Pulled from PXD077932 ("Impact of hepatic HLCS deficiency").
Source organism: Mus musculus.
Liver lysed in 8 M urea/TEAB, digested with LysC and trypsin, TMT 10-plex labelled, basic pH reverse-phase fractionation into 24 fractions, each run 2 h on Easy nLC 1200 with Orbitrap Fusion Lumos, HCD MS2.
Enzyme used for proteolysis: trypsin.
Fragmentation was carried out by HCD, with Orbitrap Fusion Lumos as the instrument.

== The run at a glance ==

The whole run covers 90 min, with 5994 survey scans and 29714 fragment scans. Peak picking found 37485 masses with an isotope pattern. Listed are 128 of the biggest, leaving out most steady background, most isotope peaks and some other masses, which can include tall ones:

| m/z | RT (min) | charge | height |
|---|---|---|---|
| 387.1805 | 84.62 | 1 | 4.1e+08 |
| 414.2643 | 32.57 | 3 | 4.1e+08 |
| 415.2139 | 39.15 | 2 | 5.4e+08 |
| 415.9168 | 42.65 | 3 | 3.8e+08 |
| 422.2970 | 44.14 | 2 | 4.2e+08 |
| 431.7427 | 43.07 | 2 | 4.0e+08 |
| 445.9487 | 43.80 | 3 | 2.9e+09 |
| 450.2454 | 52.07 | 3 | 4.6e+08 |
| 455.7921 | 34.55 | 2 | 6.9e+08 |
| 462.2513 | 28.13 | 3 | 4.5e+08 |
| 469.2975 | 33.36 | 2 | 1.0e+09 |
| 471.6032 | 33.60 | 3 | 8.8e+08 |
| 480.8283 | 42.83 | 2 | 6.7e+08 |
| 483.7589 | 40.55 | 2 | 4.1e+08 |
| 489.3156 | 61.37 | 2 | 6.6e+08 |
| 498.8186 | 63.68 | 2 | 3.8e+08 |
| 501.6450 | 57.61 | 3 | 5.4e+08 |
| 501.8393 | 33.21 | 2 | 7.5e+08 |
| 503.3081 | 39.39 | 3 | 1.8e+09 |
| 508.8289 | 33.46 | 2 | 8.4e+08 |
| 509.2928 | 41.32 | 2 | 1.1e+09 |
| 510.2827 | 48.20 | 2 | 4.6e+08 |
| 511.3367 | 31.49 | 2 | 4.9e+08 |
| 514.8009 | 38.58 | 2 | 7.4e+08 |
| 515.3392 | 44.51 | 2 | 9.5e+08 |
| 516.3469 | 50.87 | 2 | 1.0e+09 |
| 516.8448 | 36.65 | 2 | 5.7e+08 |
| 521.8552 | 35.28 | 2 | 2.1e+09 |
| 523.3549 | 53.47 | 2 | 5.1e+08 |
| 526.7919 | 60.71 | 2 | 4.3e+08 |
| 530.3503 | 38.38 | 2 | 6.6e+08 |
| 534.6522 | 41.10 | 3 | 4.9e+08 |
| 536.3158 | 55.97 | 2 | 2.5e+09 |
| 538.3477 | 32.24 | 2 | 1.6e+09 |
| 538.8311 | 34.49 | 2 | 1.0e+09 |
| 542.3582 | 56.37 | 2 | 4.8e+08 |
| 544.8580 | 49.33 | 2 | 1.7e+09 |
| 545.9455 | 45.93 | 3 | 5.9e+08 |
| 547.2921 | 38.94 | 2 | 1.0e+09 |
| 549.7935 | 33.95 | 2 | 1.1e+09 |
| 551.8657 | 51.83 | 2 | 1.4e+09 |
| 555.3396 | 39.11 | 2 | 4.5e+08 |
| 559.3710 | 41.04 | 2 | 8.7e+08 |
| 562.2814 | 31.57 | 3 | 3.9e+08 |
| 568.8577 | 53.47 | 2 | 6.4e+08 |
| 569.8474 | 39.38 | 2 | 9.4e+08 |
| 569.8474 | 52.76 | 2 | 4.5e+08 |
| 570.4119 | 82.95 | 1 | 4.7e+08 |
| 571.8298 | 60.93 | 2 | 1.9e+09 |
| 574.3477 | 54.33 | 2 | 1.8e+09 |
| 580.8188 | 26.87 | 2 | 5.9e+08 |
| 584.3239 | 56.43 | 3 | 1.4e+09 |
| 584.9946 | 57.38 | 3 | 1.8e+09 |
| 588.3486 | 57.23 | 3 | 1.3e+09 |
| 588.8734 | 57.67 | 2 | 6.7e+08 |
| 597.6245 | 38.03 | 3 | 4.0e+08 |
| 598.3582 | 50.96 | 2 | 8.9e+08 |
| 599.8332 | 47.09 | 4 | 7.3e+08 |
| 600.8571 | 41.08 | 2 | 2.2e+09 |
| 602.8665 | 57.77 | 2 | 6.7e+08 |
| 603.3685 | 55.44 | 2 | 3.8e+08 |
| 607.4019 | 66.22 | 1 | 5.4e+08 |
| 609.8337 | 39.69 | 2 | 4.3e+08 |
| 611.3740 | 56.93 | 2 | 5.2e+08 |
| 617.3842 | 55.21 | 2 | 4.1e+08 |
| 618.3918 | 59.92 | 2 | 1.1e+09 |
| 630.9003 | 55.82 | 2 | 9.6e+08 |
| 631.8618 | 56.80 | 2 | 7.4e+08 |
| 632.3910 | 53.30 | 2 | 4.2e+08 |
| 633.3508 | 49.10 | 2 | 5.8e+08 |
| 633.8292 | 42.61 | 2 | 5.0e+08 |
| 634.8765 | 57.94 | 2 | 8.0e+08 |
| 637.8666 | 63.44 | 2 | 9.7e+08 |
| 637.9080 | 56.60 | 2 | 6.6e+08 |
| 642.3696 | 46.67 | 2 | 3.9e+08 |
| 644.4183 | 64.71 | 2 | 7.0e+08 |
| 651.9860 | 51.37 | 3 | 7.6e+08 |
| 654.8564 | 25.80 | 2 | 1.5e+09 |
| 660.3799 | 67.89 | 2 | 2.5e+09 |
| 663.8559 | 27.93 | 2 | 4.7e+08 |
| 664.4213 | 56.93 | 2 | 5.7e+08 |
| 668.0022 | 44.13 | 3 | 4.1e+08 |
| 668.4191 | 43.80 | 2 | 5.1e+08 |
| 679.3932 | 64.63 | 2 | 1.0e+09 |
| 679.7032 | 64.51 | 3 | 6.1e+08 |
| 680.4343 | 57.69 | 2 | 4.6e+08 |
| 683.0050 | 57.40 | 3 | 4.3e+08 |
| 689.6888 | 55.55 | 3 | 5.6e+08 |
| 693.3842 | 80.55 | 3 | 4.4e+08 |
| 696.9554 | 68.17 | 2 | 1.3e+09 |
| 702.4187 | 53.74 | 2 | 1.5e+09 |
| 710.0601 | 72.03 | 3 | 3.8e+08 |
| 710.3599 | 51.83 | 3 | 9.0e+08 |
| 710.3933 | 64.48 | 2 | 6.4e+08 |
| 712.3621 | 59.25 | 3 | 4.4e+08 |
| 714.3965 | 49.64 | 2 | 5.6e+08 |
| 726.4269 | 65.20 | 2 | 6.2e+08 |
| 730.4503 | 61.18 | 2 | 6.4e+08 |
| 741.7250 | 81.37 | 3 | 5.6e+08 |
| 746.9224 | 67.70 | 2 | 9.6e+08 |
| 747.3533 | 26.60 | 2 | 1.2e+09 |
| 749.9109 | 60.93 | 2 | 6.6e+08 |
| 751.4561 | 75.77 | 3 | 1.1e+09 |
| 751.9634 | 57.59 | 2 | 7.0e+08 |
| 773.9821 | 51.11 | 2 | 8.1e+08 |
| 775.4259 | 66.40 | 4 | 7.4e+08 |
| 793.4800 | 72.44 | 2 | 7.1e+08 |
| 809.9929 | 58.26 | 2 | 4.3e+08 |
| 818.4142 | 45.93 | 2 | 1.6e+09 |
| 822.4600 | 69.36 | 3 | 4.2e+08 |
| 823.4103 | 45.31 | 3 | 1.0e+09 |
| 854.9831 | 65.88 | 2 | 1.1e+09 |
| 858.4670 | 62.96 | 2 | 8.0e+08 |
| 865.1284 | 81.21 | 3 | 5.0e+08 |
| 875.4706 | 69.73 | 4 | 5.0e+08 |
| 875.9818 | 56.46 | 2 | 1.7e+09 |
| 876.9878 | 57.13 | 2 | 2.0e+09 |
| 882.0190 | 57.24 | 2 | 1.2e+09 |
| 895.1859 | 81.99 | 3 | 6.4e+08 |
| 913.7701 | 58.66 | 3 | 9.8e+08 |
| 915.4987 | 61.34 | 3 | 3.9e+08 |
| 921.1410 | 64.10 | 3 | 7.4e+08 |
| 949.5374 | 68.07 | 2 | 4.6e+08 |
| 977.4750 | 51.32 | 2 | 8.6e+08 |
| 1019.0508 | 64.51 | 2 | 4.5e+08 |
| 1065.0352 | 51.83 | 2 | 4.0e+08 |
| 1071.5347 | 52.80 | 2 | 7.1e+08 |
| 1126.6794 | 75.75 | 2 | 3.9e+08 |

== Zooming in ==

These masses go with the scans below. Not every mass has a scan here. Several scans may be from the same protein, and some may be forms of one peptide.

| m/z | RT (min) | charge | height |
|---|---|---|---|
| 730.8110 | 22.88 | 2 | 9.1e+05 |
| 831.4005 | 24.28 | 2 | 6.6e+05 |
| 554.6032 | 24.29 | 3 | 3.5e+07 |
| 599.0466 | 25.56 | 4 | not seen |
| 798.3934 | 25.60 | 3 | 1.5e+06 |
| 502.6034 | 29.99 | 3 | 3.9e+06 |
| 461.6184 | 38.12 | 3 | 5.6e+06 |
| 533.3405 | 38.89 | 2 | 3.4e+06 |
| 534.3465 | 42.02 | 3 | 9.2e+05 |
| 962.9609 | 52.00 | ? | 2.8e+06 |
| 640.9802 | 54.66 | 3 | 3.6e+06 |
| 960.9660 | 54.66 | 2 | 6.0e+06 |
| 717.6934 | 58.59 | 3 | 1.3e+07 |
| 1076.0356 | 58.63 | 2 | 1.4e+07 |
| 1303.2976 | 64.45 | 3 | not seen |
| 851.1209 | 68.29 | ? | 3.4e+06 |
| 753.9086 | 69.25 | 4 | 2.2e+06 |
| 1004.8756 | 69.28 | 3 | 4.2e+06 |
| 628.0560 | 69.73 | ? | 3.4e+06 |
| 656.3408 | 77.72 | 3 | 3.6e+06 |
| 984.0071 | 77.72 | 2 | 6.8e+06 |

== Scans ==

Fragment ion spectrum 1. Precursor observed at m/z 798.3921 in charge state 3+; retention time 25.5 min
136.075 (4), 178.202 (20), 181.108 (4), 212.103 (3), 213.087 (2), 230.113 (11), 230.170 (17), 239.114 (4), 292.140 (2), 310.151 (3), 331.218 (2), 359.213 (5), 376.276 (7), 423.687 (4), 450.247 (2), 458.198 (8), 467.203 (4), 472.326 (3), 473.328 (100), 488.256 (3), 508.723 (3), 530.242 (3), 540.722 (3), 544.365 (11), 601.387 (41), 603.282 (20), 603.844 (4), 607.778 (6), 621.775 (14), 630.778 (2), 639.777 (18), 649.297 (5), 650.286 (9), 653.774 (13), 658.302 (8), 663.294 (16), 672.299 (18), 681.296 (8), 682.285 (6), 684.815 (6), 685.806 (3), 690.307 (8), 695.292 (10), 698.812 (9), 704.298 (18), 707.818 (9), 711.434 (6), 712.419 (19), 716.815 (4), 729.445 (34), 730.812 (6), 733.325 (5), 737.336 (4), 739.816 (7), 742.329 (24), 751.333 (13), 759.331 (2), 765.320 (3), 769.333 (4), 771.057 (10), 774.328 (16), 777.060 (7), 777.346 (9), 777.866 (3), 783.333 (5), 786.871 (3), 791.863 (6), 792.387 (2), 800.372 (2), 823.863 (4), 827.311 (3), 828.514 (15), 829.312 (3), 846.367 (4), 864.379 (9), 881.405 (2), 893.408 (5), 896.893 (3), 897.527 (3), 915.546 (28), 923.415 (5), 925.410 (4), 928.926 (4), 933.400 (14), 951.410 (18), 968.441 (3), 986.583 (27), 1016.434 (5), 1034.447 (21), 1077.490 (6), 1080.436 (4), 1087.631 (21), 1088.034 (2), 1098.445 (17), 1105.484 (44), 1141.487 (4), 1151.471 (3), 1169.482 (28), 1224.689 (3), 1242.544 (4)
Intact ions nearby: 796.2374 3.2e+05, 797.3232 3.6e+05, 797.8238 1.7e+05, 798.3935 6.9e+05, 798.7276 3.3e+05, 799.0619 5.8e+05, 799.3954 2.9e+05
Putative IDs: {"[+229.1629]-EEDSSSSM[+15.9949]AHTASVQGAPK[+229.1629]": "almost certain"}
Peaks accounted for: y1+ = 376.28, y2+ = 473.33, y3+ = 544.37, y4+ = 601.39, y5+ = 729.45, y6+ = 828.51, y7+ = 915.55, y8+ = 986.58, y9+ = 1087.63, y10+ = 1224.69, b1+ = 359.21, b2+ = 488.26, b3+ = 603.28, b5+ = 777.35, b6+ = 864.38, b7+ = 951.41, b8+ = 1098.45, b9+ = 1169.48, b10++ = 653.77, b11++ = 704.30, b12++ = 739.82, b13++ = 783.33, b15++ = 896.89, b16++ = 925.41, y5-NH3+ = 712.42, y7-H2O+ = 897.53, y10-H2O++ = 603.84, b4-H2O+ = 672.30, b5-H2O+ = 759.33, b6-H2O+ = 846.37, b7-H2O+ = 933.40, b8-CH4SO+ = 1034.45, b8-H2O+ = 1080.44, b9-CH4SO+ = 1105.48, b9-H2O+ = 1151.47, b10-CH4SO+ = 1242.54, b11-H2O++ = 695.29, b12-H2O++ = 730.81, b13-H2O++ = 774.33, b14-H2O++ = 823.86, a1+ = 331.22, a7+ = 923.42, a9+ = 1141.49, precursor-CH4SO+++ = 777.06, precursor-H2O+++ = 792.39, internal HT = 239.11, internal AHT-H2O = 292.14, internal AHT = 310.15, whole tag = 230.17

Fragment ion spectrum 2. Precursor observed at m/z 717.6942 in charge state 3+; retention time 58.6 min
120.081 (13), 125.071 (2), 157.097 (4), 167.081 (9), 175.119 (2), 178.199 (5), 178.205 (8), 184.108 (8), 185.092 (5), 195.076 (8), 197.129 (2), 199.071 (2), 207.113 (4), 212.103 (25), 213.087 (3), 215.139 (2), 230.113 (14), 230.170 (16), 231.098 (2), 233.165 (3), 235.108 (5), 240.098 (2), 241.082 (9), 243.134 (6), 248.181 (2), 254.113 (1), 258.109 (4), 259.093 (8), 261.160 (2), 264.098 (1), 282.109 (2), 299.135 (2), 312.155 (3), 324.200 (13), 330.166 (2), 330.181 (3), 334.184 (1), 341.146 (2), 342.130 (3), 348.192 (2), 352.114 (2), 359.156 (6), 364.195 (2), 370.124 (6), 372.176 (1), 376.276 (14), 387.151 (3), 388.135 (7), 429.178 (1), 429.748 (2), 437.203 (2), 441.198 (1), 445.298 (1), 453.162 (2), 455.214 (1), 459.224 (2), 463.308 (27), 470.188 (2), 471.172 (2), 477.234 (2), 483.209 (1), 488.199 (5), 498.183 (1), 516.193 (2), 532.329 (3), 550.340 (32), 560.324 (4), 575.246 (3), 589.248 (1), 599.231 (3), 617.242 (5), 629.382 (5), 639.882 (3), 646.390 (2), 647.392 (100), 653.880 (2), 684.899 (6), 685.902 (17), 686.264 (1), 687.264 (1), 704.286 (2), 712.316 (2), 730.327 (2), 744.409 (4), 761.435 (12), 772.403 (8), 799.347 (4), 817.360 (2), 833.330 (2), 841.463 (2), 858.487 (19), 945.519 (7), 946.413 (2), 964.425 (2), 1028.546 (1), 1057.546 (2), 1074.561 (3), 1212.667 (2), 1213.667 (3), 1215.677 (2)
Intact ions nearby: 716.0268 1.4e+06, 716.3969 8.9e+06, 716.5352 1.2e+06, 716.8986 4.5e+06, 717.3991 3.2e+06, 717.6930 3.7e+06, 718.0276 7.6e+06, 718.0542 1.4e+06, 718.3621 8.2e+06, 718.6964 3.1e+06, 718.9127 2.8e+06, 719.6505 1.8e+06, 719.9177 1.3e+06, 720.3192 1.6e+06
Putative IDs: {"TQEEEISFLESPNPSSK[+229.1629]": "almost certain"}
Peaks accounted for: y1+ = 376.28, y2+ = 463.31, y3+ = 550.34, y4+ = 647.39, y4++ = 324.20, y5+ = 761.44, y6+ = 858.49, y6++ = 429.75, y7+ = 945.52, y8+ = 1074.56, b2+ = 230.11, b3+ = 359.16, b4+ = 488.20, b5+ = 617.24, b6+ = 730.33, b7+ = 817.36, b8+ = 964.43, y2-H2O+ = 445.30, y3-H2O+ = 532.33, y4-H2O+ = 629.38, y5-NH3+ = 744.41, y6-NH3+ = 841.46, y8-NH3+ = 1057.55, b2-H2O+ = 212.10, b2-NH3+ = 213.09, b3-H2O+ = 341.15, b3-NH3+ = 342.13, b4-H2O+ = 470.19, b4-NH3+ = 471.17, b5-H2O+ = 599.23, b6-H2O+ = 712.32, b7-H2O+ = 799.35, b8-H2O+ = 946.41, a5+ = 589.25, internal SP-CO = 157.10, internal SP-H2O = 167.08, internal SP = 185.09, internal SF-CO = 207.11, internal EI-CO = 215.14, internal EE-CO = 231.10, internal FL-CO = 233.17, internal SF = 235.11, internal QE-H2O = 240.10, internal EE-H2O = 241.08, internal EI = 243.13, internal QE = 258.11, internal EE = 259.09, internal FL = 261.16, internal SPN = 299.14, internal EIS-H2O = 312.16, internal EIS = 330.17, internal ISF-H2O = 330.18, internal ISF = 348.19, internal EEE-H2O = 370.12, internal EEI = 372.18, internal QEE = 387.15, internal EEE = 388.14, internal EISF = 477.23, internal QEEE = 516.19, Imm-F = 120.08, whole tag = 230.17

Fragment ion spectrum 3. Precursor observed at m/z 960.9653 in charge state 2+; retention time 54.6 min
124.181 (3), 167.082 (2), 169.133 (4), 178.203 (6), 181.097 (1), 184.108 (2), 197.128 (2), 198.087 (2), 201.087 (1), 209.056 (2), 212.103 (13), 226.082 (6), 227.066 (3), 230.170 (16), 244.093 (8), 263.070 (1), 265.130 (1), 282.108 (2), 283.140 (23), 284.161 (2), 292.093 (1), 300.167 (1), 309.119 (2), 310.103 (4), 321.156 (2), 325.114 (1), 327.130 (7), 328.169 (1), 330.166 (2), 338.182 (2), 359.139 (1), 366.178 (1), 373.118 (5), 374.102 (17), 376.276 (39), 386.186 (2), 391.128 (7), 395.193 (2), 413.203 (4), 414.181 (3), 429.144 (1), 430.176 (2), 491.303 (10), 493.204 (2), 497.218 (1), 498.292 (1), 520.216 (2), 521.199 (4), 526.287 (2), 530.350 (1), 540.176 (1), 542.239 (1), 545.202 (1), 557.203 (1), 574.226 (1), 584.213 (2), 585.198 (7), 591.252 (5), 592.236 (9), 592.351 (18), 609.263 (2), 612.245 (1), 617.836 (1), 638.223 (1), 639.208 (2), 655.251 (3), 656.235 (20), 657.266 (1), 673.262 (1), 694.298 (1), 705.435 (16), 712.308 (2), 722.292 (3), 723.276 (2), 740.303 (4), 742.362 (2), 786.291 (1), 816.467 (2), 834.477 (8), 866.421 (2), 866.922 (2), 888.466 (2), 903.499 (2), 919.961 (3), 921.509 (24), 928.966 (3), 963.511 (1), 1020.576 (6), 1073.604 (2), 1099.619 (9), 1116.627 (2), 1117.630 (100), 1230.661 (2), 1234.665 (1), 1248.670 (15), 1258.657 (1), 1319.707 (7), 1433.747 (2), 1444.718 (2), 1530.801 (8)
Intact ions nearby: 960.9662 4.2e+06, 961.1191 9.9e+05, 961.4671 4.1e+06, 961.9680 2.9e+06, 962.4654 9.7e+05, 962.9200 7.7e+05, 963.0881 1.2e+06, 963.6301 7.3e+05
Putative IDs: {"QDM[+15.9949]PNAMPVSELTDK[+229.1629]": "almost certain"}
Peaks accounted for: y1+ = 376.28, y2+ = 491.30, y3+ = 592.35, y4+ = 705.44, y5+ = 834.48, y6+ = 921.51, y7+ = 1020.58, y8+ = 1117.63, y9+ = 1248.67, y10+ = 1319.71, y11+ = 1433.75, y12+ = 1530.80, b2+ = 244.09, b3+ = 391.13, b6+ = 673.26, y5-H2O+ = 816.47, y6-H2O+ = 903.50, y8-H2O+ = 1099.62, y9-H2O+ = 1230.66, b2-H2O+ = 226.08, b2-NH3+ = 227.07, b3-CH4SO+ = 327.13, b3-H2O+ = 373.12, b3-NH3+ = 374.10, b5-H2O+ = 584.21, b5-NH3+ = 585.20, b6-CH4SO+ = 609.26, b6-H2O+ = 655.25, b6-NH3+ = 656.24, b7-CH4SO+ = 740.30, b7-H2O+ = 786.29, precursor-CH4SO++ = 928.97, internal PV-CO = 169.13, internal PN-CO = 184.11, internal PV = 197.13, internal PN = 212.10, internal DM[+15.9949] = 263.07, internal PNA = 283.14, internal PVS = 284.16, internal MPV = 328.17, internal SEL = 330.17, internal M[+15.9949]PN = 359.14, internal PVSE = 413.20, internal PNAM = 414.18, internal M[+15.9949]PNA = 430.18, internal PVSEL = 526.29, whole tag = 230.17

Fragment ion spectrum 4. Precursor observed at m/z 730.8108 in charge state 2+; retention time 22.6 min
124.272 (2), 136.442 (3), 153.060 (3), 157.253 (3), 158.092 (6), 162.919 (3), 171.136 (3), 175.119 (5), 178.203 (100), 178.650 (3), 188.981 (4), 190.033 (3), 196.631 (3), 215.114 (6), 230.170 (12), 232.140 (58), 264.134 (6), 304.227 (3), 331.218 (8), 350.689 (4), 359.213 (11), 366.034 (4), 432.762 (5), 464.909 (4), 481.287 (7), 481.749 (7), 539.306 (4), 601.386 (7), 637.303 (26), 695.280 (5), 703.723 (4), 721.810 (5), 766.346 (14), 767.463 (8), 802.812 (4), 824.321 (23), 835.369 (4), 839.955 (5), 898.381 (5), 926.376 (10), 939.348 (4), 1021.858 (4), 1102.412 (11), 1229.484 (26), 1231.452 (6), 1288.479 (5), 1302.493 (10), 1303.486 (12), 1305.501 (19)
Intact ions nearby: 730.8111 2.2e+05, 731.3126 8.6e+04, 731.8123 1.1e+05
Putative IDs: {"[+229.1629]-EYDEC[+57.0215]TSDGR": "almost certain"}
Peaks accounted for: y1+ = 175.12, y2+ = 232.14, y6+ = 695.28, y7+ = 824.32, y8+ = 939.35, y9+ = 1102.41, b1+ = 359.21, b3+ = 637.30, b4+ = 766.35, b5+ = 926.38, b8+ = 1229.48, y1-NH3+ = 158.09, y2-NH3+ = 215.11, a1+ = 331.22, a5+ = 898.38, precursor-H2O++ = 721.81, whole tag = 230.17

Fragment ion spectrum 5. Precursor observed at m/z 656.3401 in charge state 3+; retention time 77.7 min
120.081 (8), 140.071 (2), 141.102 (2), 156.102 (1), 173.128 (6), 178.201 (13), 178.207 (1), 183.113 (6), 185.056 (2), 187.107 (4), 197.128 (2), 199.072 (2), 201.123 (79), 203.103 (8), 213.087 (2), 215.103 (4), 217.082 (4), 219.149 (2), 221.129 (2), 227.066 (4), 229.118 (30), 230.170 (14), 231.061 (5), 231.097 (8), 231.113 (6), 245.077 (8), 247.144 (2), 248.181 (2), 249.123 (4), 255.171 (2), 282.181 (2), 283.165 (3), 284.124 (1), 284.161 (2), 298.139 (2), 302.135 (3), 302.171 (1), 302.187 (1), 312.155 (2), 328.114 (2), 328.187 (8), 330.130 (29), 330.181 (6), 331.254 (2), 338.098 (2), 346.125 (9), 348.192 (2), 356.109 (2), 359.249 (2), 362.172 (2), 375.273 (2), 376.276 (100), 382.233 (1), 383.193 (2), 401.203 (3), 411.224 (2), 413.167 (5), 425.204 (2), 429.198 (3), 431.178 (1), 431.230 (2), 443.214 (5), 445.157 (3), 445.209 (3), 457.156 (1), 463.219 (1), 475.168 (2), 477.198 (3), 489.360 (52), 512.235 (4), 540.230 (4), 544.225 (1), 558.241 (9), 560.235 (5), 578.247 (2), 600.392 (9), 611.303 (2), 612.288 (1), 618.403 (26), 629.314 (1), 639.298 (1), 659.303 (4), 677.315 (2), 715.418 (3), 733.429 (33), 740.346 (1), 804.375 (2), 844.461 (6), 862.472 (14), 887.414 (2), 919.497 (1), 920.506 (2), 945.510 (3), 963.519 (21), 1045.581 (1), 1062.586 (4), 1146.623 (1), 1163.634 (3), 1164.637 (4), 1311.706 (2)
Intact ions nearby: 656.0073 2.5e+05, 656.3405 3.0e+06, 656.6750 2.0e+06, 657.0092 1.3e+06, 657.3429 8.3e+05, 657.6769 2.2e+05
Putative IDs: {"DLVDDVFTVTEDEIK[+229.1629]": "almost certain"}
Peaks accounted for: y1+ = 376.28, y2+ = 489.36, y3+ = 618.40, y4+ = 733.43, y5+ = 862.47, y6+ = 963.52, y7+ = 1062.59, y8+ = 1163.63, b2+ = 229.12, b3+ = 328.19, b4+ = 443.21, b5+ = 558.24, b7+ = 804.38, y1-NH3+ = 359.25, y3-H2O+ = 600.39, y4-H2O+ = 715.42, y5-H2O+ = 844.46, y6-H2O+ = 945.51, b4-H2O+ = 425.20, b5-H2O+ = 540.23, b6-H2O+ = 639.30, b8-H2O+ = 887.41, a2+ = 201.12, internal VD-CO = 187.11, internal TE-CO = 203.10, internal TE-H2O = 213.09, internal VD = 215.10, internal ED-CO = 217.08, internal VF-CO = 219.15, internal FT-CO = 221.13, internal ED-H2O = 227.07, internal DD = 231.06, internal TE = 231.10, internal FT-H2O = 231.11, internal ED = 245.08, internal VF = 247.14, internal FT = 249.12, internal TVT-H2O = 284.16, internal TVT = 302.17, internal TED-H2O = 328.11, internal VDD = 330.13, internal VFT-H2O = 330.18, internal TED = 346.13, internal VFT = 348.19, internal DVF = 362.17, internal VDDV = 429.20, internal DVFT = 463.22, internal TEDE = 475.17, internal DDVF = 477.20, Imm-F = 120.08, whole tag = 230.17, y8+ iso1 = 1164.64

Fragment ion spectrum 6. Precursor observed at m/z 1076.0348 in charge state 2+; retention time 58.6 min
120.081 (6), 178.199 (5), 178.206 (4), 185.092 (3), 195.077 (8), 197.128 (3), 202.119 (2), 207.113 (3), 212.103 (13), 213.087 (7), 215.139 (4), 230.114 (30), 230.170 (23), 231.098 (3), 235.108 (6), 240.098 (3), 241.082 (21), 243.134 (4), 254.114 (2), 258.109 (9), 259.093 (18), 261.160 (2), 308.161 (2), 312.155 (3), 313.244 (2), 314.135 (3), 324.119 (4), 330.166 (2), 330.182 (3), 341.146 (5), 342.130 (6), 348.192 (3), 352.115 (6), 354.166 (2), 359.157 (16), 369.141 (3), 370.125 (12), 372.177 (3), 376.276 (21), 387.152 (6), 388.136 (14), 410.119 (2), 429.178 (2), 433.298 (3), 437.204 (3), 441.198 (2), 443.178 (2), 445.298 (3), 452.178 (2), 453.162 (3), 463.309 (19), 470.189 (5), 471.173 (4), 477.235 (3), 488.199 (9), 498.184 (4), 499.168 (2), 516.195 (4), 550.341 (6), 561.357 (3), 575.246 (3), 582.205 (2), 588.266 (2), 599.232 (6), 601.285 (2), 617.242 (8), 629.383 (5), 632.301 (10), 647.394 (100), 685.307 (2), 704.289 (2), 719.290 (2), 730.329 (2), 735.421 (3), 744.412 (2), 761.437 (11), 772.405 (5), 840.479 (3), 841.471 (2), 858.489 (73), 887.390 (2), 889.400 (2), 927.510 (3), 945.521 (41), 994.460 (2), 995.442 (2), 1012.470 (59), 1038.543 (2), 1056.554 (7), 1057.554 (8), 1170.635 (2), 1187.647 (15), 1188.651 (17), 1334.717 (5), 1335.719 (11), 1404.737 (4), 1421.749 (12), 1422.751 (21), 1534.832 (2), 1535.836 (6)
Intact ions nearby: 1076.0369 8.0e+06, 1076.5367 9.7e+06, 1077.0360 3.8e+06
Same neutral mass as scan 2, in a different charge state and at about the same time. Shared peaks include scan 2's b6+, y1+, y2+, y3+, y4+, y5+, y6+ and y7+.
Putative IDs: {"TQEEEISFLESPNPSSK[+229.1629]": "almost certain"}
Peaks accounted for: y1+ = 376.28, y2+ = 463.31, y3+ = 550.34, y4+ = 647.39, y5+ = 761.44, y6+ = 858.49, y7+ = 945.52, y9+ = 1187.65, y10+ = 1334.72, y11+ = 1421.75, y12+ = 1534.83, b2+ = 230.11, b3+ = 359.16, b4+ = 488.20, b5+ = 617.24, b6+ = 730.33, y2-H2O+ = 445.30, y4-H2O+ = 629.38, y5-NH3+ = 744.41, y6-H2O+ = 840.48, y7-H2O+ = 927.51, y8-H2O+ = 1056.55, b2-H2O+ = 212.10, b2-NH3+ = 213.09, b3-H2O+ = 341.15, b3-NH3+ = 342.13, b4-H2O+ = 470.19, b4-NH3+ = 471.17, b5-H2O+ = 599.23, a2+ = 202.12, internal SP = 185.09, internal SF-CO = 207.11, internal EI-CO = 215.14, internal EE-CO = 231.10, internal SF = 235.11, internal QE-H2O = 240.10, internal EE-H2O = 241.08, internal EI = 243.13, internal QE = 258.11, internal EE = 259.09, internal FL = 261.16, internal EIS-H2O = 312.16, internal ESP = 314.14, internal EIS = 330.17, internal ISF-H2O = 330.18, internal ISF = 348.19, internal EEI-H2O = 354.17, internal QEE-H2O = 369.14, internal EEE-H2O = 370.13, internal EEI = 372.18, internal QEE = 387.15, internal EEE = 388.14, internal EISF = 477.24, internal QEEE = 516.20, Imm-F = 120.08, whole tag = 230.17, y8-H2O+ iso1 = 1057.55, y9+ iso1 = 1188.65, y11+ iso1 = 1422.75

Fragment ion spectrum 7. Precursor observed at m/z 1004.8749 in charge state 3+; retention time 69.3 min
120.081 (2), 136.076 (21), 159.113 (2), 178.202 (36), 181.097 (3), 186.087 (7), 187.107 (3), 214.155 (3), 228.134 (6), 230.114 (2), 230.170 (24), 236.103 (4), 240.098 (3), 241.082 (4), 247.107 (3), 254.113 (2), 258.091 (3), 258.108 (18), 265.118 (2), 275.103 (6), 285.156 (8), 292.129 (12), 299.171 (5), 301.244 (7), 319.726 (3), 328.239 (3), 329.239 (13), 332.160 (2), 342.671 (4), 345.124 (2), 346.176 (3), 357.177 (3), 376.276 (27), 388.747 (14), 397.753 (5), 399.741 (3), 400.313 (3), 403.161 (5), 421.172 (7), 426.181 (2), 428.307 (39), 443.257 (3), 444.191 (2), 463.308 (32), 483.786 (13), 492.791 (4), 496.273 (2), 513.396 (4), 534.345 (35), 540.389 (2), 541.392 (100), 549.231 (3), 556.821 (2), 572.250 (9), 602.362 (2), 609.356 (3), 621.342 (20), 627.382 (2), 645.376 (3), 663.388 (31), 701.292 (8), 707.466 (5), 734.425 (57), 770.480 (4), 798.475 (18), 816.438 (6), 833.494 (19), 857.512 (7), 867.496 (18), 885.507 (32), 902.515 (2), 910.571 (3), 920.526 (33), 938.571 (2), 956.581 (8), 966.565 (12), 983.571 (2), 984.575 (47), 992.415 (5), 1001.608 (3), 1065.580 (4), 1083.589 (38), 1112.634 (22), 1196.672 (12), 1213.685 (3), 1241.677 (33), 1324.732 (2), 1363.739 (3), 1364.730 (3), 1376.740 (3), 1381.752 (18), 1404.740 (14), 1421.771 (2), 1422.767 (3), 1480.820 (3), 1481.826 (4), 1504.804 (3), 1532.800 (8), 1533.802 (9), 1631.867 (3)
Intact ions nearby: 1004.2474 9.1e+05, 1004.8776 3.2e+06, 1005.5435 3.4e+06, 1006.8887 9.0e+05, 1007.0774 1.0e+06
Putative IDs: {"[+229.1629]-VVLPC[+57.0215]SVQEYQVGQLYSVAEASK[+229.1629]": "almost certain"}
Peaks accounted for: y1+ = 376.28, y2+ = 463.31, y3+ = 534.35, y4+ = 663.39, y5+ = 734.43, y6+ = 833.49, y7+ = 920.53, y8+ = 1083.59, y9+ = 1196.67, y10+ = 1324.73, y11+ = 1381.75, y12+ = 1480.82, b1+ = 329.24, b2+ = 428.31, b3+ = 541.39, b5+ = 798.48, b6+ = 885.51, b7+ = 984.58, b8+ = 1112.63, b9+ = 1241.68, b10+ = 1404.74, b11+ = 1532.80, b12+ = 1631.87, y4-H2O+ = 645.38, y7-H2O+ = 902.52, y8-H2O+ = 1065.58, y11-H2O+ = 1363.74, y11-NH3+ = 1364.73, b6-H2O+ = 867.50, b7-H2O+ = 966.57, a1+ = 301.24, a2+ = 400.31, a3+ = 513.40, a5+ = 770.48, a6+ = 857.51, a7+ = 956.58, a9+ = 1213.69, a10+ = 1376.74, a11+ = 1504.80, internal SV-CO = 159.11, internal GQ = 186.09, internal SV = 187.11, internal VQ = 228.13, internal QE-CO = 230.11, internal QE-H2O = 240.10, internal PC[+57.0215] = 258.09, internal QE = 258.11, internal QVG = 285.16, internal YQ = 292.13, internal GQL = 299.17, internal PC[+57.0215]S = 345.12, internal VQE = 357.18, internal QEY-H2O = 403.16, internal QEY = 421.17, internal PC[+57.0215]SV = 444.19, internal QEYQ = 549.23, internal PC[+57.0215]SVQ = 572.25, internal PC[+57.0215]SVQE = 701.29, Imm-Y = 136.08, whole tag = 230.17, y12+ iso1 = 1481.83, b11+ iso1 = 1533.80

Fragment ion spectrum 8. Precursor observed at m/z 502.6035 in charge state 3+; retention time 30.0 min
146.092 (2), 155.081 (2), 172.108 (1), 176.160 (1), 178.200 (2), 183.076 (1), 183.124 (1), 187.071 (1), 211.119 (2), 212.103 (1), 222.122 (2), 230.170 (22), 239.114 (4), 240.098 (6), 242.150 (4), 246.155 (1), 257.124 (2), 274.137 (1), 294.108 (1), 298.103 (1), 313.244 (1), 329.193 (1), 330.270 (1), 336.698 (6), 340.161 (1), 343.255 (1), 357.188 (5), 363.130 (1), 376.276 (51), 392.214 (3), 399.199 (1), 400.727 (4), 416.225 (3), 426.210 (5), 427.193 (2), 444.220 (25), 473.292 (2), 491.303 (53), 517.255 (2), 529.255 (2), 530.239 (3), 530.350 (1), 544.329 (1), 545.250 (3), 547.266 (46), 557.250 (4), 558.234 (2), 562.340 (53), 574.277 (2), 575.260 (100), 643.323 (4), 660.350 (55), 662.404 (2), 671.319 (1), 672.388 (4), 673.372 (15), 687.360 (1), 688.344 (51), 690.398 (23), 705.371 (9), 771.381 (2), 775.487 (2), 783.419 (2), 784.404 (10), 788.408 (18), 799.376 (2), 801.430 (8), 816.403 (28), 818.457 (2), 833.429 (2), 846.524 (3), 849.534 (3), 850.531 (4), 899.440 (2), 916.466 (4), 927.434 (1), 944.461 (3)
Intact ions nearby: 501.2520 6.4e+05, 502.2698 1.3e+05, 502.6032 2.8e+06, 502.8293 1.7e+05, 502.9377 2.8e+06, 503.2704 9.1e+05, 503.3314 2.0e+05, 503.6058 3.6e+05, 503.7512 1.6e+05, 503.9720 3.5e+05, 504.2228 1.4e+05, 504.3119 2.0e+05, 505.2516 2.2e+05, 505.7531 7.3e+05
Putative IDs: {"RAESMLQQADK[+229.1629]": "almost certain"}
Peaks accounted for: y1+ = 376.28, y2+ = 491.30, y2++ = 246.16, y3+ = 562.34, y4+ = 690.40, y5+ = 818.46, b3+ = 357.19, b4+ = 444.22, b5+ = 575.26, b6+ = 688.34, b7+ = 816.40, b8+ = 944.46, y2-H2O+ = 473.29, y3-H2O+ = 544.33, y4-H2O+ = 672.39, y4-NH3+ = 673.37, y4-H2O++ = 336.70, y5-NH3+ = 801.43, y5-H2O++ = 400.73, b2-NH3+ = 211.12, b3-NH3+ = 340.16, b4-H2O+ = 426.21, b4-NH3+ = 427.19, b5-H2O+ = 557.25, b5-NH3+ = 558.23, b6-NH3+ = 671.32, b7-NH3+ = 799.38, b8-NH3+ = 927.43, a3+ = 329.19, a4+ = 416.23, a5+ = 547.27, a6+ = 660.35, a7+ = 788.41, a8+ = 916.47, internal AD = 187.07, internal LQ = 242.15, internal QQ = 257.12, whole tag = 230.17

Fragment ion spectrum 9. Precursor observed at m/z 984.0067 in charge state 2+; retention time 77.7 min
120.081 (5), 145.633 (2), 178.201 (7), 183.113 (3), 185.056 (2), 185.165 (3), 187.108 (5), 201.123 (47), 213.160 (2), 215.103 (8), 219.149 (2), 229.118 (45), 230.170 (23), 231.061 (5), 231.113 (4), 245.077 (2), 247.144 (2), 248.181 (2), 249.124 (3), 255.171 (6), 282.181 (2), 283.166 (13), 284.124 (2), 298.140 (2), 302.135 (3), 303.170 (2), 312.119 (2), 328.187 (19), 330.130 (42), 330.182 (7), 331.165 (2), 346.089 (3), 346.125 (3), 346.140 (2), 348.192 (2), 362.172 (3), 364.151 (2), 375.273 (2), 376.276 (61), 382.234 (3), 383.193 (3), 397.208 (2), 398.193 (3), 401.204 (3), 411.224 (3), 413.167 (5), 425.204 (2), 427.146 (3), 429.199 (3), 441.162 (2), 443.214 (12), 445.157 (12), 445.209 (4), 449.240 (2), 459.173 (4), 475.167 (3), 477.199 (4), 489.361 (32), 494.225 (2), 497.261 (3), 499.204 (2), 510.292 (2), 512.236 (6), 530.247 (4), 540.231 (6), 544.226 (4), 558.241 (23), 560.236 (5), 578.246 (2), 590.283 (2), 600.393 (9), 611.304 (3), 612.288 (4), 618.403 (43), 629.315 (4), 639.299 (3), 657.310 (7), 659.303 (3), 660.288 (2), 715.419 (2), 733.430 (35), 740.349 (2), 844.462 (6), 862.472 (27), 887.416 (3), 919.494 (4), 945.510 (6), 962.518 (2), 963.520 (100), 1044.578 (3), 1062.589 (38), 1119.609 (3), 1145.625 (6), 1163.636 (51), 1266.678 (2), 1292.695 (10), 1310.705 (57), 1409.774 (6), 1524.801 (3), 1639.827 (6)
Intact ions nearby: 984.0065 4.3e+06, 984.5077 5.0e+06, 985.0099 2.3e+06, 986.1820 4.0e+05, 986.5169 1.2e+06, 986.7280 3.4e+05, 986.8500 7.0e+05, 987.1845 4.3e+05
Same neutral mass as scan 5, in a different charge state and at about the same time. Shared peaks include scan 5's y1+, y2+, y3+, y4+, y5+, y6+, y7+ and y8+.
Putative IDs: {"DLVDDVFTVTEDEIK[+229.1629]": "almost certain"}
Peaks accounted for: y1+ = 376.28, y2+ = 489.36, y3+ = 618.40, y4+ = 733.43, y5+ = 862.47, y6+ = 963.52, y7+ = 1062.59, y8+ = 1163.64, y9+ = 1310.71, y10+ = 1409.77, y11+ = 1524.80, y12+ = 1639.83, b2+ = 229.12, b3+ = 328.19, b4+ = 443.21, b5+ = 558.24, b6+ = 657.31, y3-H2O+ = 600.39, y4-H2O+ = 715.42, y5-H2O+ = 844.46, y6-H2O+ = 945.51, y7-H2O+ = 1044.58, y8-H2O+ = 1145.63, y9-H2O+ = 1292.70, b4-H2O+ = 425.20, b5-H2O+ = 540.23, b6-H2O+ = 639.30, b8-H2O+ = 887.42, a2+ = 201.12, a5+ = 530.25, a6+ = 629.32, internal LV-CO = 185.17, internal VD-CO = 187.11, internal LV = 213.16, internal VD = 215.10, internal VF-CO = 219.15, internal DD = 231.06, internal FT-H2O = 231.11, internal ED = 245.08, internal VF = 247.14, internal FT = 249.12, internal VDD = 330.13, internal VFT-H2O = 330.18, internal TED = 346.13, internal VFT = 348.19, internal DVF = 362.17, internal VDDV = 429.20, internal FTVT = 449.24, internal TEDE = 475.17, internal DDVF = 477.20, Imm-F = 120.08, whole tag = 230.17

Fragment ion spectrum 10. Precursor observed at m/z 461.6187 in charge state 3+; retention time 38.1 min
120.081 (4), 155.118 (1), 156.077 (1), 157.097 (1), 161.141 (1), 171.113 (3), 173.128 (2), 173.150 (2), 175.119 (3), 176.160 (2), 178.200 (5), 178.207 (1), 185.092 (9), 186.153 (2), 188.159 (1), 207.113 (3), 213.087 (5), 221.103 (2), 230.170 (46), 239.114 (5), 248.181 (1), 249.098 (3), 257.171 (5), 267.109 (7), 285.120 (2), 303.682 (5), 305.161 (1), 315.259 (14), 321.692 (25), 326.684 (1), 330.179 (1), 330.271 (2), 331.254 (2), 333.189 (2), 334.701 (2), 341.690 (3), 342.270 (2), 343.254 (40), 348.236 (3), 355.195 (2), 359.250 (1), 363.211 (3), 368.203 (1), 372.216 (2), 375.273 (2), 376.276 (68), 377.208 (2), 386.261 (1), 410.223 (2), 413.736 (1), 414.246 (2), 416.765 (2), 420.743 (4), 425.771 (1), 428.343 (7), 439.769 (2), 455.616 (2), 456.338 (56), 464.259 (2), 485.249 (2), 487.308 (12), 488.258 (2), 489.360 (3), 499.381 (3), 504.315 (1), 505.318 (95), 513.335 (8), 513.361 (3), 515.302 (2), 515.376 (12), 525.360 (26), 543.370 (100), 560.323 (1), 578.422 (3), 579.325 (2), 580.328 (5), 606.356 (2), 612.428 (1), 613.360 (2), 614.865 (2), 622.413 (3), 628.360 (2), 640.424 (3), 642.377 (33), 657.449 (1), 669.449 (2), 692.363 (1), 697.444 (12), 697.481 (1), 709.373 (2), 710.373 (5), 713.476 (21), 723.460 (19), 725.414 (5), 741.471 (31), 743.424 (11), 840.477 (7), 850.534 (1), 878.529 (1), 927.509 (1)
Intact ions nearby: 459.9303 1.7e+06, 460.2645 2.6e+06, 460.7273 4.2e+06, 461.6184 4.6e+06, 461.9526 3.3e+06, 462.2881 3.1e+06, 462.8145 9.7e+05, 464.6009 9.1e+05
Putative IDs: {"[+229.1629]-LLSPTHEK[+229.1629]": "almost certain"}
Peaks accounted for: y1+ = 376.28, y2+ = 505.32, y3+ = 642.38, y3++ = 321.69, y4+ = 743.42, y4++ = 372.22, y5+ = 840.48, y5++ = 420.74, y6+ = 927.51, y6++ = 464.26, b1+ = 343.25, b2+ = 456.34, b3+ = 543.37, b4+ = 640.42, b5+ = 741.47, b6+ = 878.53, b6++ = 439.77, y1-NH3+ = 359.25, y2-H2O+ = 487.31, y4-H2O+ = 725.41, y4-H2O++ = 363.21, b3-H2O+ = 525.36, b4-H2O+ = 622.41, b5-H2O+ = 723.46, a1+ = 315.26, a2+ = 428.34, a3+ = 515.38, a4+ = 612.43, a5+ = 713.48, a6+ = 850.53, precursor-H2O+++ = 455.62, internal SP-CO = 157.10, internal SP = 185.09, internal TH-H2O = 221.10, internal TH = 239.11, internal HE-H2O = 249.10, internal HE = 267.11, whole tag = 230.17

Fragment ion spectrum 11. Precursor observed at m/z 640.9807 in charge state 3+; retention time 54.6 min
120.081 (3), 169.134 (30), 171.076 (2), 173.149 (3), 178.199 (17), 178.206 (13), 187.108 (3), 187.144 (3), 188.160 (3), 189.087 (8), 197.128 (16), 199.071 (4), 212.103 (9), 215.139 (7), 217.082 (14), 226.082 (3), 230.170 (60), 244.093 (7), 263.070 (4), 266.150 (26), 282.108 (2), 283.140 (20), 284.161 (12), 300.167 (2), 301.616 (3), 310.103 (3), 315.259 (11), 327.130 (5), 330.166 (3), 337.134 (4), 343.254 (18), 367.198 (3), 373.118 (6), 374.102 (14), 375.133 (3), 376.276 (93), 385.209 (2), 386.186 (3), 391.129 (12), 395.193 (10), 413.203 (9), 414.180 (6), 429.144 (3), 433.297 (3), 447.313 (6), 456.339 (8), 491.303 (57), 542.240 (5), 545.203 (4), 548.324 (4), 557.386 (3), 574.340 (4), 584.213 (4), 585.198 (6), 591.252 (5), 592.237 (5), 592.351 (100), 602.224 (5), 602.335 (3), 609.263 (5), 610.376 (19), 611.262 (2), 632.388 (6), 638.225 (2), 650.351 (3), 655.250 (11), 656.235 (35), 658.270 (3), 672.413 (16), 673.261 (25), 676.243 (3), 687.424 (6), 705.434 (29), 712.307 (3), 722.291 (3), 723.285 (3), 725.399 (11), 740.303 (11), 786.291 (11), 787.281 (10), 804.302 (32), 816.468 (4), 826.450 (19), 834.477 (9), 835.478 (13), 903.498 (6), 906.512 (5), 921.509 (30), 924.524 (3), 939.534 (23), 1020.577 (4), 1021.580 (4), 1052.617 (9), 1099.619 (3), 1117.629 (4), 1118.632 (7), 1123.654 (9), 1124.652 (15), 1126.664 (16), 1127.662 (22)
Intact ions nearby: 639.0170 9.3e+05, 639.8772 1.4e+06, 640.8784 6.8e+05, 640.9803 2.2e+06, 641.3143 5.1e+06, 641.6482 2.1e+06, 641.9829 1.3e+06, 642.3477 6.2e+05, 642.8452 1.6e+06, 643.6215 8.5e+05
Same neutral mass as scan 3, at another charge and at about the same time. Recurring here: scan 3's y1+, y2+, y3+, y4+, y5+, y6+, y7+ and y8+.
Putative IDs: {"QDM[+15.9949]PNAMPVSELTDK[+229.1629]": "almost certain"}
Peaks accounted for: y1+ = 376.28, y2+ = 491.30, y3+ = 592.35, y4+ = 705.43, y5+ = 834.48, y6+ = 921.51, y7+ = 1020.58, y8+ = 1117.63, b2+ = 244.09, b3+ = 391.13, b5+ = 602.22, b6+ = 673.26, b7+ = 804.30, y3-H2O+ = 574.34, y4-H2O+ = 687.42, y5-H2O+ = 816.47, y6-H2O+ = 903.50, y8-H2O+ = 1099.62, b2-H2O+ = 226.08, b3-CH4SO+ = 327.13, b3-H2O+ = 373.12, b3-NH3+ = 374.10, b5-H2O+ = 584.21, b5-NH3+ = 585.20, b6-CH4SO+ = 609.26, b6-H2O+ = 655.25, b6-NH3+ = 656.24, b7-CH4SO+ = 740.30, b7-H2O+ = 786.29, b7-NH3+ = 787.28, internal PV-CO = 169.13, internal VS = 187.11, internal LT-CO = 187.14, internal SE-CO = 189.09, internal PV = 197.13, internal SE-H2O = 199.07, internal PN = 212.10, internal LT = 215.14, internal SE = 217.08, internal DM[+15.9949] = 263.07, internal PVS-H2O = 266.15, internal PNA = 283.14, internal PVS = 284.16, internal SEL = 330.17, internal PVSE = 413.20, internal PNAM = 414.18, whole tag = 230.17, y7+ iso1 = 1021.58

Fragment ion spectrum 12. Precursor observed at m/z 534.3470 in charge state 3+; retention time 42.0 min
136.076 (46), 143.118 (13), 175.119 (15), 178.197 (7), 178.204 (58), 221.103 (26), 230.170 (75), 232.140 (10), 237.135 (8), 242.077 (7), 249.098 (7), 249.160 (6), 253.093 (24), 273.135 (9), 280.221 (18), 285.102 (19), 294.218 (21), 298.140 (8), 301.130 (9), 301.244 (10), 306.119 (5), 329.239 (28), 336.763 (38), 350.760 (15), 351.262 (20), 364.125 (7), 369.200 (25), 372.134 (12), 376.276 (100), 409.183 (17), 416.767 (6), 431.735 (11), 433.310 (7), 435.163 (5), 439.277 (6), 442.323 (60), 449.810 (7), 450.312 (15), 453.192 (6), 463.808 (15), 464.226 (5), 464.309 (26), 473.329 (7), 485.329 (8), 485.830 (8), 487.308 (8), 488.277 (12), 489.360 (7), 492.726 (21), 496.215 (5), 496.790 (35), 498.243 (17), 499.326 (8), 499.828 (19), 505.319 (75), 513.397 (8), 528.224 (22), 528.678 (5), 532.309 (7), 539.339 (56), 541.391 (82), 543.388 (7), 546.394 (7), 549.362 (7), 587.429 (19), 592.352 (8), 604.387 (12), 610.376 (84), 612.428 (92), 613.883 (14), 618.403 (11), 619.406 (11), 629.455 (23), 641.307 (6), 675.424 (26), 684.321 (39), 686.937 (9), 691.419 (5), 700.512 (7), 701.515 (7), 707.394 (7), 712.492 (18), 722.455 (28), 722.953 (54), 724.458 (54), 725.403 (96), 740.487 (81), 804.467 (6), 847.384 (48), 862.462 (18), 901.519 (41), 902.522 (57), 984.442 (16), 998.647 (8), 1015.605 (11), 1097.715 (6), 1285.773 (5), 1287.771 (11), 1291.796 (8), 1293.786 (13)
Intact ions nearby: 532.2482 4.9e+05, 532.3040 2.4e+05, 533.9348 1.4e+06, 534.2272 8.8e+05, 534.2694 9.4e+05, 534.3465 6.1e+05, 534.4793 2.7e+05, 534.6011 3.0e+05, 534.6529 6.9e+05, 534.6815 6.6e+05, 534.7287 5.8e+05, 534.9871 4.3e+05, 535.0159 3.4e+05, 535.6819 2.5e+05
Putative IDs: {"[+229.1629]-K[+229.1629]IPEAVEK[+229.1629]": "almost certain"}
Peaks accounted for: y1+ = 376.28, y2+ = 505.32, y3+ = 604.39, y4+ = 675.42, y5+ = 804.47, y6+ = 901.52, b1+ = 587.43, b1++ = 294.22, b2+ = 700.51, b2++ = 350.76, b4++ = 463.81, b5++ = 499.33, y2-H2O+ = 487.31, whole tag = 230.17
Likely also present: [+229.1629]-VLVAQHDAYK[+229.1629]/3 at m/z 534.65, with b2+ = 442.32, y2+ = 539.34, b3+ = 541.39, y3+ = 610.38, b4+ = 612.43, y4+ = 725.40, b5+ = 740.49, y5+ = 862.46

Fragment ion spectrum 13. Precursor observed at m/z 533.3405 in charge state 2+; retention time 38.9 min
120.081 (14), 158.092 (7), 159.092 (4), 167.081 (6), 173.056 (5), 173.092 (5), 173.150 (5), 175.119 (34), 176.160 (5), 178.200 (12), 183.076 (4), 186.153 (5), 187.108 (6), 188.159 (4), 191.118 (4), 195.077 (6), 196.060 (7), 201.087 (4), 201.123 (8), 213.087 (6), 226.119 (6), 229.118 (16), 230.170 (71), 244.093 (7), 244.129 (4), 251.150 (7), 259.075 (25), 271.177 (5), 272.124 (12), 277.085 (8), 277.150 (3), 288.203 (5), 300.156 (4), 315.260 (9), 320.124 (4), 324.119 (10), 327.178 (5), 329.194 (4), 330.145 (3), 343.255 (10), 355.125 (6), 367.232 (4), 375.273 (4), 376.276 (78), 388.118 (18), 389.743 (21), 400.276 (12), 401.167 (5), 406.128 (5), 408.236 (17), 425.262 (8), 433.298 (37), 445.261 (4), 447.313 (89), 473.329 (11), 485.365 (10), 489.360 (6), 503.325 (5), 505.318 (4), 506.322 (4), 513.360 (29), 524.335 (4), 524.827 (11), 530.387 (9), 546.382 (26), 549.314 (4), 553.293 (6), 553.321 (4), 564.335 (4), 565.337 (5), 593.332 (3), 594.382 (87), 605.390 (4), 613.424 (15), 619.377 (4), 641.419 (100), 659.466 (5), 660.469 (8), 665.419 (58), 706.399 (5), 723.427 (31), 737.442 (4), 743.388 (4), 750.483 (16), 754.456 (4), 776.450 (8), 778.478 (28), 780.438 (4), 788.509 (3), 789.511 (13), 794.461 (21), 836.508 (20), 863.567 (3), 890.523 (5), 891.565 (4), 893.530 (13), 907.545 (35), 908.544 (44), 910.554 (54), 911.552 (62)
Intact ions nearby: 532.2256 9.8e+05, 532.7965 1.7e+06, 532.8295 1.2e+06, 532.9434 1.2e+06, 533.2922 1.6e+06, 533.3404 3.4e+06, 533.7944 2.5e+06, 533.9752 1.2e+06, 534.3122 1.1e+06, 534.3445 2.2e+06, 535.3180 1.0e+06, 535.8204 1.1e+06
Putative IDs: {"[+229.1629]-LGLQHLR": "almost certain"}
Peaks accounted for: y1+ = 175.12, y2+ = 288.20, y3+ = 425.26, y4+ = 553.32, y6+ = 723.43, b1+ = 343.26, b2+ = 400.28, b3+ = 513.36, b4+ = 641.42, b5+ = 778.48, b5++ = 389.74, b6+ = 891.57, y1-NH3+ = 158.09, y2-NH3+ = 271.18, y3-NH3+ = 408.24, y6-NH3+ = 706.40, a1+ = 315.26, a3+ = 485.37, a4+ = 613.42, a5+ = 750.48, a6+ = 863.57, precursor-H2O++ = 524.34, precursor-NH3++ = 524.83, whole tag = 230.17

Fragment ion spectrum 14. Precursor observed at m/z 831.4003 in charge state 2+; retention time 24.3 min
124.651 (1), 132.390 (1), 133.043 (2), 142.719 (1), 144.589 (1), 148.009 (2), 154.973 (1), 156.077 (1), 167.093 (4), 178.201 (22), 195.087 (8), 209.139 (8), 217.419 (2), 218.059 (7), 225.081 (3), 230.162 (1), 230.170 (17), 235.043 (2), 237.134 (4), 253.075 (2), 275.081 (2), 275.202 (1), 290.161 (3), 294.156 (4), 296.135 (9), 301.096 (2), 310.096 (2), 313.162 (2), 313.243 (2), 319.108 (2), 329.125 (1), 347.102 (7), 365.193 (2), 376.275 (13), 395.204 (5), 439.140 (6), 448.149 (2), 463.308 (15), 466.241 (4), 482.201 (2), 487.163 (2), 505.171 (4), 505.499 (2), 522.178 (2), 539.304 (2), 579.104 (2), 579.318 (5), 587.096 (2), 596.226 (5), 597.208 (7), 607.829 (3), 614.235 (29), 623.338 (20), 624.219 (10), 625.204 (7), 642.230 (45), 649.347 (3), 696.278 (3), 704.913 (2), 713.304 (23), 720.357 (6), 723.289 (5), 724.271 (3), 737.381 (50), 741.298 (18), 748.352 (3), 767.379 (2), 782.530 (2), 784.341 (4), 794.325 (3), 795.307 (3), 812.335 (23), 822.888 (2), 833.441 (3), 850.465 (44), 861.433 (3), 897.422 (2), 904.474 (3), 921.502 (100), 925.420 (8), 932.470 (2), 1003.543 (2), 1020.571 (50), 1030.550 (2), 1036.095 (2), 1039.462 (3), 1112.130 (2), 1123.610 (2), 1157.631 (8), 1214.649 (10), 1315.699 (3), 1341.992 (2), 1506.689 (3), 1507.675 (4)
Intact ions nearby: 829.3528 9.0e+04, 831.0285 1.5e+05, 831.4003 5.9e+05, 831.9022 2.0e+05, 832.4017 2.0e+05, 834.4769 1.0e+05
Putative IDs: {"C[+57.0215]GETGHVAINC[+57.0215]SK[+229.1629]": "almost certain"}
Peaks accounted for: y1+ = 376.28, y2+ = 463.31, y3+ = 623.34, y4+ = 737.38, y5+ = 850.47, y6+ = 921.50, y7+ = 1020.57, y8+ = 1157.63, y8++ = 579.32, y9+ = 1214.65, y9++ = 607.83, y10+ = 1315.70, b2+ = 218.06, b3+ = 347.10, b4+ = 448.15, b5+ = 505.17, b6+ = 642.23, b7+ = 741.30, b8+ = 812.34, b9+ = 925.42, b10+ = 1039.46, y4-NH3+ = 720.36, y5-NH3+ = 833.44, y6-NH3+ = 904.47, y7-NH3+ = 1003.54, y10-H2O++ = 649.35, b5-H2O+ = 487.16, b6-H2O+ = 624.22, b7-H2O+ = 723.29, b8-H2O+ = 794.33, a1+ = 133.04, a3+ = 319.11, a6+ = 614.24, a7+ = 713.30, a8+ = 784.34, a9+ = 897.42, precursor-NH3++ = 822.89, internal GH-CO = 167.09, internal GH = 195.09, internal HV-CO = 209.14, internal HV = 237.13, internal NC[+57.0215] = 275.08, internal GHV = 294.16, internal TGH = 296.14, internal GHVA = 365.19, internal TGHV = 395.20, whole tag = 230.17

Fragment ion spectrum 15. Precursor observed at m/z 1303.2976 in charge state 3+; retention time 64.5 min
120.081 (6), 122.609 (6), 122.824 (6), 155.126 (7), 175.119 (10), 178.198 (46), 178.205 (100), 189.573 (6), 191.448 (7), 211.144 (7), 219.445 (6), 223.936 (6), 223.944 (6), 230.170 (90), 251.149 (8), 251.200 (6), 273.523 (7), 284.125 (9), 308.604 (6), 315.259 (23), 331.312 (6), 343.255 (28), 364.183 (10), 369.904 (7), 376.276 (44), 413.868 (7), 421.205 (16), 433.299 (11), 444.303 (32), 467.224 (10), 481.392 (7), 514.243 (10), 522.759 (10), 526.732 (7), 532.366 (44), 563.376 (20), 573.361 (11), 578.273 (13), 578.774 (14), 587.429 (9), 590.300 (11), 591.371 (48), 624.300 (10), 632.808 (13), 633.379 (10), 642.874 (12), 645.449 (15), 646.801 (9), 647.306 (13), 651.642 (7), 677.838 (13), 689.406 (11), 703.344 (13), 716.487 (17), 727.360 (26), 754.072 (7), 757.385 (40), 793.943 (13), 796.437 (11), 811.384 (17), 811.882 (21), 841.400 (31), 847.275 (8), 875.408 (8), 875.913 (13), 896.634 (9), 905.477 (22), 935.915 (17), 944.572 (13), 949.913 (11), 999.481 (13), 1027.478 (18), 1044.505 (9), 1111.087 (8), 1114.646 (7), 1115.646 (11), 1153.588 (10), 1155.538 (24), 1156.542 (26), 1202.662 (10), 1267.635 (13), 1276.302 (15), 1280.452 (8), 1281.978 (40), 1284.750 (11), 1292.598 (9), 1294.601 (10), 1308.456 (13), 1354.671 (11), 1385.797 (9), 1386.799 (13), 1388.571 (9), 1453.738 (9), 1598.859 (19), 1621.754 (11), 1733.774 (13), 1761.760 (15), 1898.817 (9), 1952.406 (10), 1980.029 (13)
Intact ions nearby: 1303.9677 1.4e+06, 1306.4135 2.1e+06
Putative IDs: {"[+229.1629]-ITFPGC[+57.0215]FTNSC[+57.0215]C[+57.0215]SHPLSNPGELEENNAIGVK[+229.1629]": "almost certain"}
Peaks accounted for: y1+ = 376.28, y3+ = 532.37, y4+ = 645.45, y5+ = 716.49, y7+ = 944.57, y9+ = 1202.66, y13+ = 1598.86, y29+++ = 1155.54, b1+ = 343.26, b2+ = 444.30, b3+ = 591.37, b6+ = 905.48, b8+ = 1153.59, b9+ = 1267.64, b10+ = 1354.67, b13+ = 1761.76, b14+ = 1898.82, b14++ = 949.91, b3-H2O+ = 573.36, a1+ = 315.26, a3+ = 563.38, a13+ = 1733.77, internal PGE = 284.13, Imm-F = 120.08, whole tag = 230.17

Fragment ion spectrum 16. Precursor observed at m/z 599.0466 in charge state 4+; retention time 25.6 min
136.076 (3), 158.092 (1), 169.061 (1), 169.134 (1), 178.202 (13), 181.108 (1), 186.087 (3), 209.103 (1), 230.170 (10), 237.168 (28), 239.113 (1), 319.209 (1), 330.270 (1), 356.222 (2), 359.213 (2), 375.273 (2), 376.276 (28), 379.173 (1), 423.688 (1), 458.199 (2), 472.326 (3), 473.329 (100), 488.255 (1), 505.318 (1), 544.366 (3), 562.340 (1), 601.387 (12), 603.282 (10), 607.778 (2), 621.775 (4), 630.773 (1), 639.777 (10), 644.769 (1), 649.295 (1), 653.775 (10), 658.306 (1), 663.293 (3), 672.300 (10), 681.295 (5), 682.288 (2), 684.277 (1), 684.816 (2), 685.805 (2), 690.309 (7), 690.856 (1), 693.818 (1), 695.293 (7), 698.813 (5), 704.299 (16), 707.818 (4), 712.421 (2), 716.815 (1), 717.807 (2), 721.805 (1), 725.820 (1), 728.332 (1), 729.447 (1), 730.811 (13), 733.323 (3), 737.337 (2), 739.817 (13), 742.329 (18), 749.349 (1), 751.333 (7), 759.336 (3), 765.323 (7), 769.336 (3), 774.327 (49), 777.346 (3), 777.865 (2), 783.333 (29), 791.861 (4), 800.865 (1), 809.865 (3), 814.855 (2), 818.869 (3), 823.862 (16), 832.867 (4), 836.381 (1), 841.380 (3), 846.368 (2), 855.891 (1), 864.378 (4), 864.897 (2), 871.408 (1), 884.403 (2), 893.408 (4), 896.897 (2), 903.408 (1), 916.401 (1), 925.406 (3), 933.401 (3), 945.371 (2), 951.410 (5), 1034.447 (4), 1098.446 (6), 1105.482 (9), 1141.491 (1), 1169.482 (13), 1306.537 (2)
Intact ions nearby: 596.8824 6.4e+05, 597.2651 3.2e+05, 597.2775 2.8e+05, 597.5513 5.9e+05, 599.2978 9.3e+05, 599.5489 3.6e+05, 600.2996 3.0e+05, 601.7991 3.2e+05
Same neutral mass as scan 1, in a different charge state and at about the same time. Recurring here: that scan's b13++, b15++, b16++, y1+, y2+, y3+, y4+ and y5+.
Putative IDs: {"[+229.1629]-EEDSSSSM[+15.9949]AHTASVQGAPK[+229.1629]": "almost certain"}
Peaks accounted for: y1+ = 376.28, y2+ = 473.33, y2++ = 237.17, y3+ = 544.37, y4+ = 601.39, y5+ = 729.45, b1+ = 359.21, b2+ = 488.26, b3+ = 603.28, b4+ = 690.31, b5+ = 777.35, b6+ = 864.38, b7+ = 951.41, b8+ = 1098.45, b9+ = 1169.48, b10+ = 1306.54, b10++ = 653.78, b11++ = 704.30, b12++ = 739.82, b13++ = 783.33, b14++ = 832.87, b15++ = 896.90, b16++ = 925.41, y5-NH3+ = 712.42, b4-H2O+ = 672.30, b5-H2O+ = 759.34, b6-H2O+ = 846.37, b7-H2O+ = 933.40, b8-CH4SO+ = 1034.45, b9-CH4SO+ = 1105.48, b10-H2O++ = 644.77, b11-H2O++ = 695.29, b12-H2O++ = 730.81, b13-H2O++ = 774.33, b14-H2O++ = 823.86, b16-H2O++ = 916.40, a5+ = 749.35, a6+ = 836.38, a9+ = 1141.49, internal QG-CO = 158.09, internal AH-CO = 181.11, internal QG = 186.09, internal AH = 209.10, internal HT = 239.11, whole tag = 230.17

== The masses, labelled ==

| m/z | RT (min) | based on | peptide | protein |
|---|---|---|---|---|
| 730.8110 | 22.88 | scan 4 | [+229.1629]-EYDEC[+57.0215]TSDGR | Sel1l |
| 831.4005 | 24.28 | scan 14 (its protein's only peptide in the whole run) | C[+57.0215]GETGHVAINC[+57.0215]SK[+229.1629] | Cnbp (rests on one peptide) |
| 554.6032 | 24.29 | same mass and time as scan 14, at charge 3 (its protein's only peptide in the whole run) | C[+57.0215]GETGHVAINC[+57.0215]SK[+229.1629] | Cnbp (rests on one peptide) |
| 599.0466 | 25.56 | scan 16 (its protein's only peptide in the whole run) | [+229.1629]-EEDSSSSM[+15.9949]AHTASVQGAPK[+229.1629] | Washc1 (rests on one peptide) |
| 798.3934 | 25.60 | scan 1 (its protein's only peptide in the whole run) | [+229.1629]-EEDSSSSM[+15.9949]AHTASVQGAPK[+229.1629] | Washc1 (rests on one peptide) |
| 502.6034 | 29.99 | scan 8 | RAESMLQQADK[+229.1629] | Pls3 |
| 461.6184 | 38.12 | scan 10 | [+229.1629]-LLSPTHEK[+229.1629] | Usp10 |
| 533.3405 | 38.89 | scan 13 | [+229.1629]-LGLQHLR | Arf5 |
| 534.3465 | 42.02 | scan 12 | [+229.1629]-K[+229.1629]IPEAVEK[+229.1629] | Usp10 |
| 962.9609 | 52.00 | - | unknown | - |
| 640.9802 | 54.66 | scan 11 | QDM[+15.9949]PNAMPVSELTDK[+229.1629] | Arf5 |
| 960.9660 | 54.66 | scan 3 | QDM[+15.9949]PNAMPVSELTDK[+229.1629] | Arf5 |
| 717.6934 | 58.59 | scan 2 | TQEEEISFLESPNPSSK[+229.1629] | Sel1l |
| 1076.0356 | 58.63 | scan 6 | TQEEEISFLESPNPSSK[+229.1629] | Sel1l |
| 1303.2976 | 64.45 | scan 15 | [+229.1629]-ITFPGC[+57.0215]FTNSC[+57.0215]C[+57.0215]SHPLSNPGELEENNAIGVK[+229.1629] | Idi1 |
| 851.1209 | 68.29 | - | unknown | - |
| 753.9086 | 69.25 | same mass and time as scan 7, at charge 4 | [+229.1629]-VVLPC[+57.0215]SVQEYQVGQLYSVAEASK[+229.1629] | Pitpnb |
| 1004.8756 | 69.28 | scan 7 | [+229.1629]-VVLPC[+57.0215]SVQEYQVGQLYSVAEASK[+229.1629] | Pitpnb |
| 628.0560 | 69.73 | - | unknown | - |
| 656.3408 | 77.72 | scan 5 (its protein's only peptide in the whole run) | DLVDDVFTVTEDEIK[+229.1629] | Srr (rests on one peptide) |
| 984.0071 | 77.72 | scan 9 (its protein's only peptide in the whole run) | DLVDDVFTVTEDEIK[+229.1629] | Srr (rests on one peptide) |

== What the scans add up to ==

- Scans 2, 4 and 6: 2 peptides of Protein sel-1 homolog 1 (Sel1l, Q9Z2G6). These scans cover residues 82-98 and 133-142 of its 790 residues.
- Scans 3, 11 and 13: 2 peptides of ADP-ribosylation factor 5 (Arf5, P84084). These scans cover residues 128-149 of its 180 residues.
- Scans 10 and 12: 2 peptides of Ubiquitin carboxyl-terminal hydrolase 10 (Usp10, P52479). These scans cover residues 98-105 and 539-546 of its 792 residues.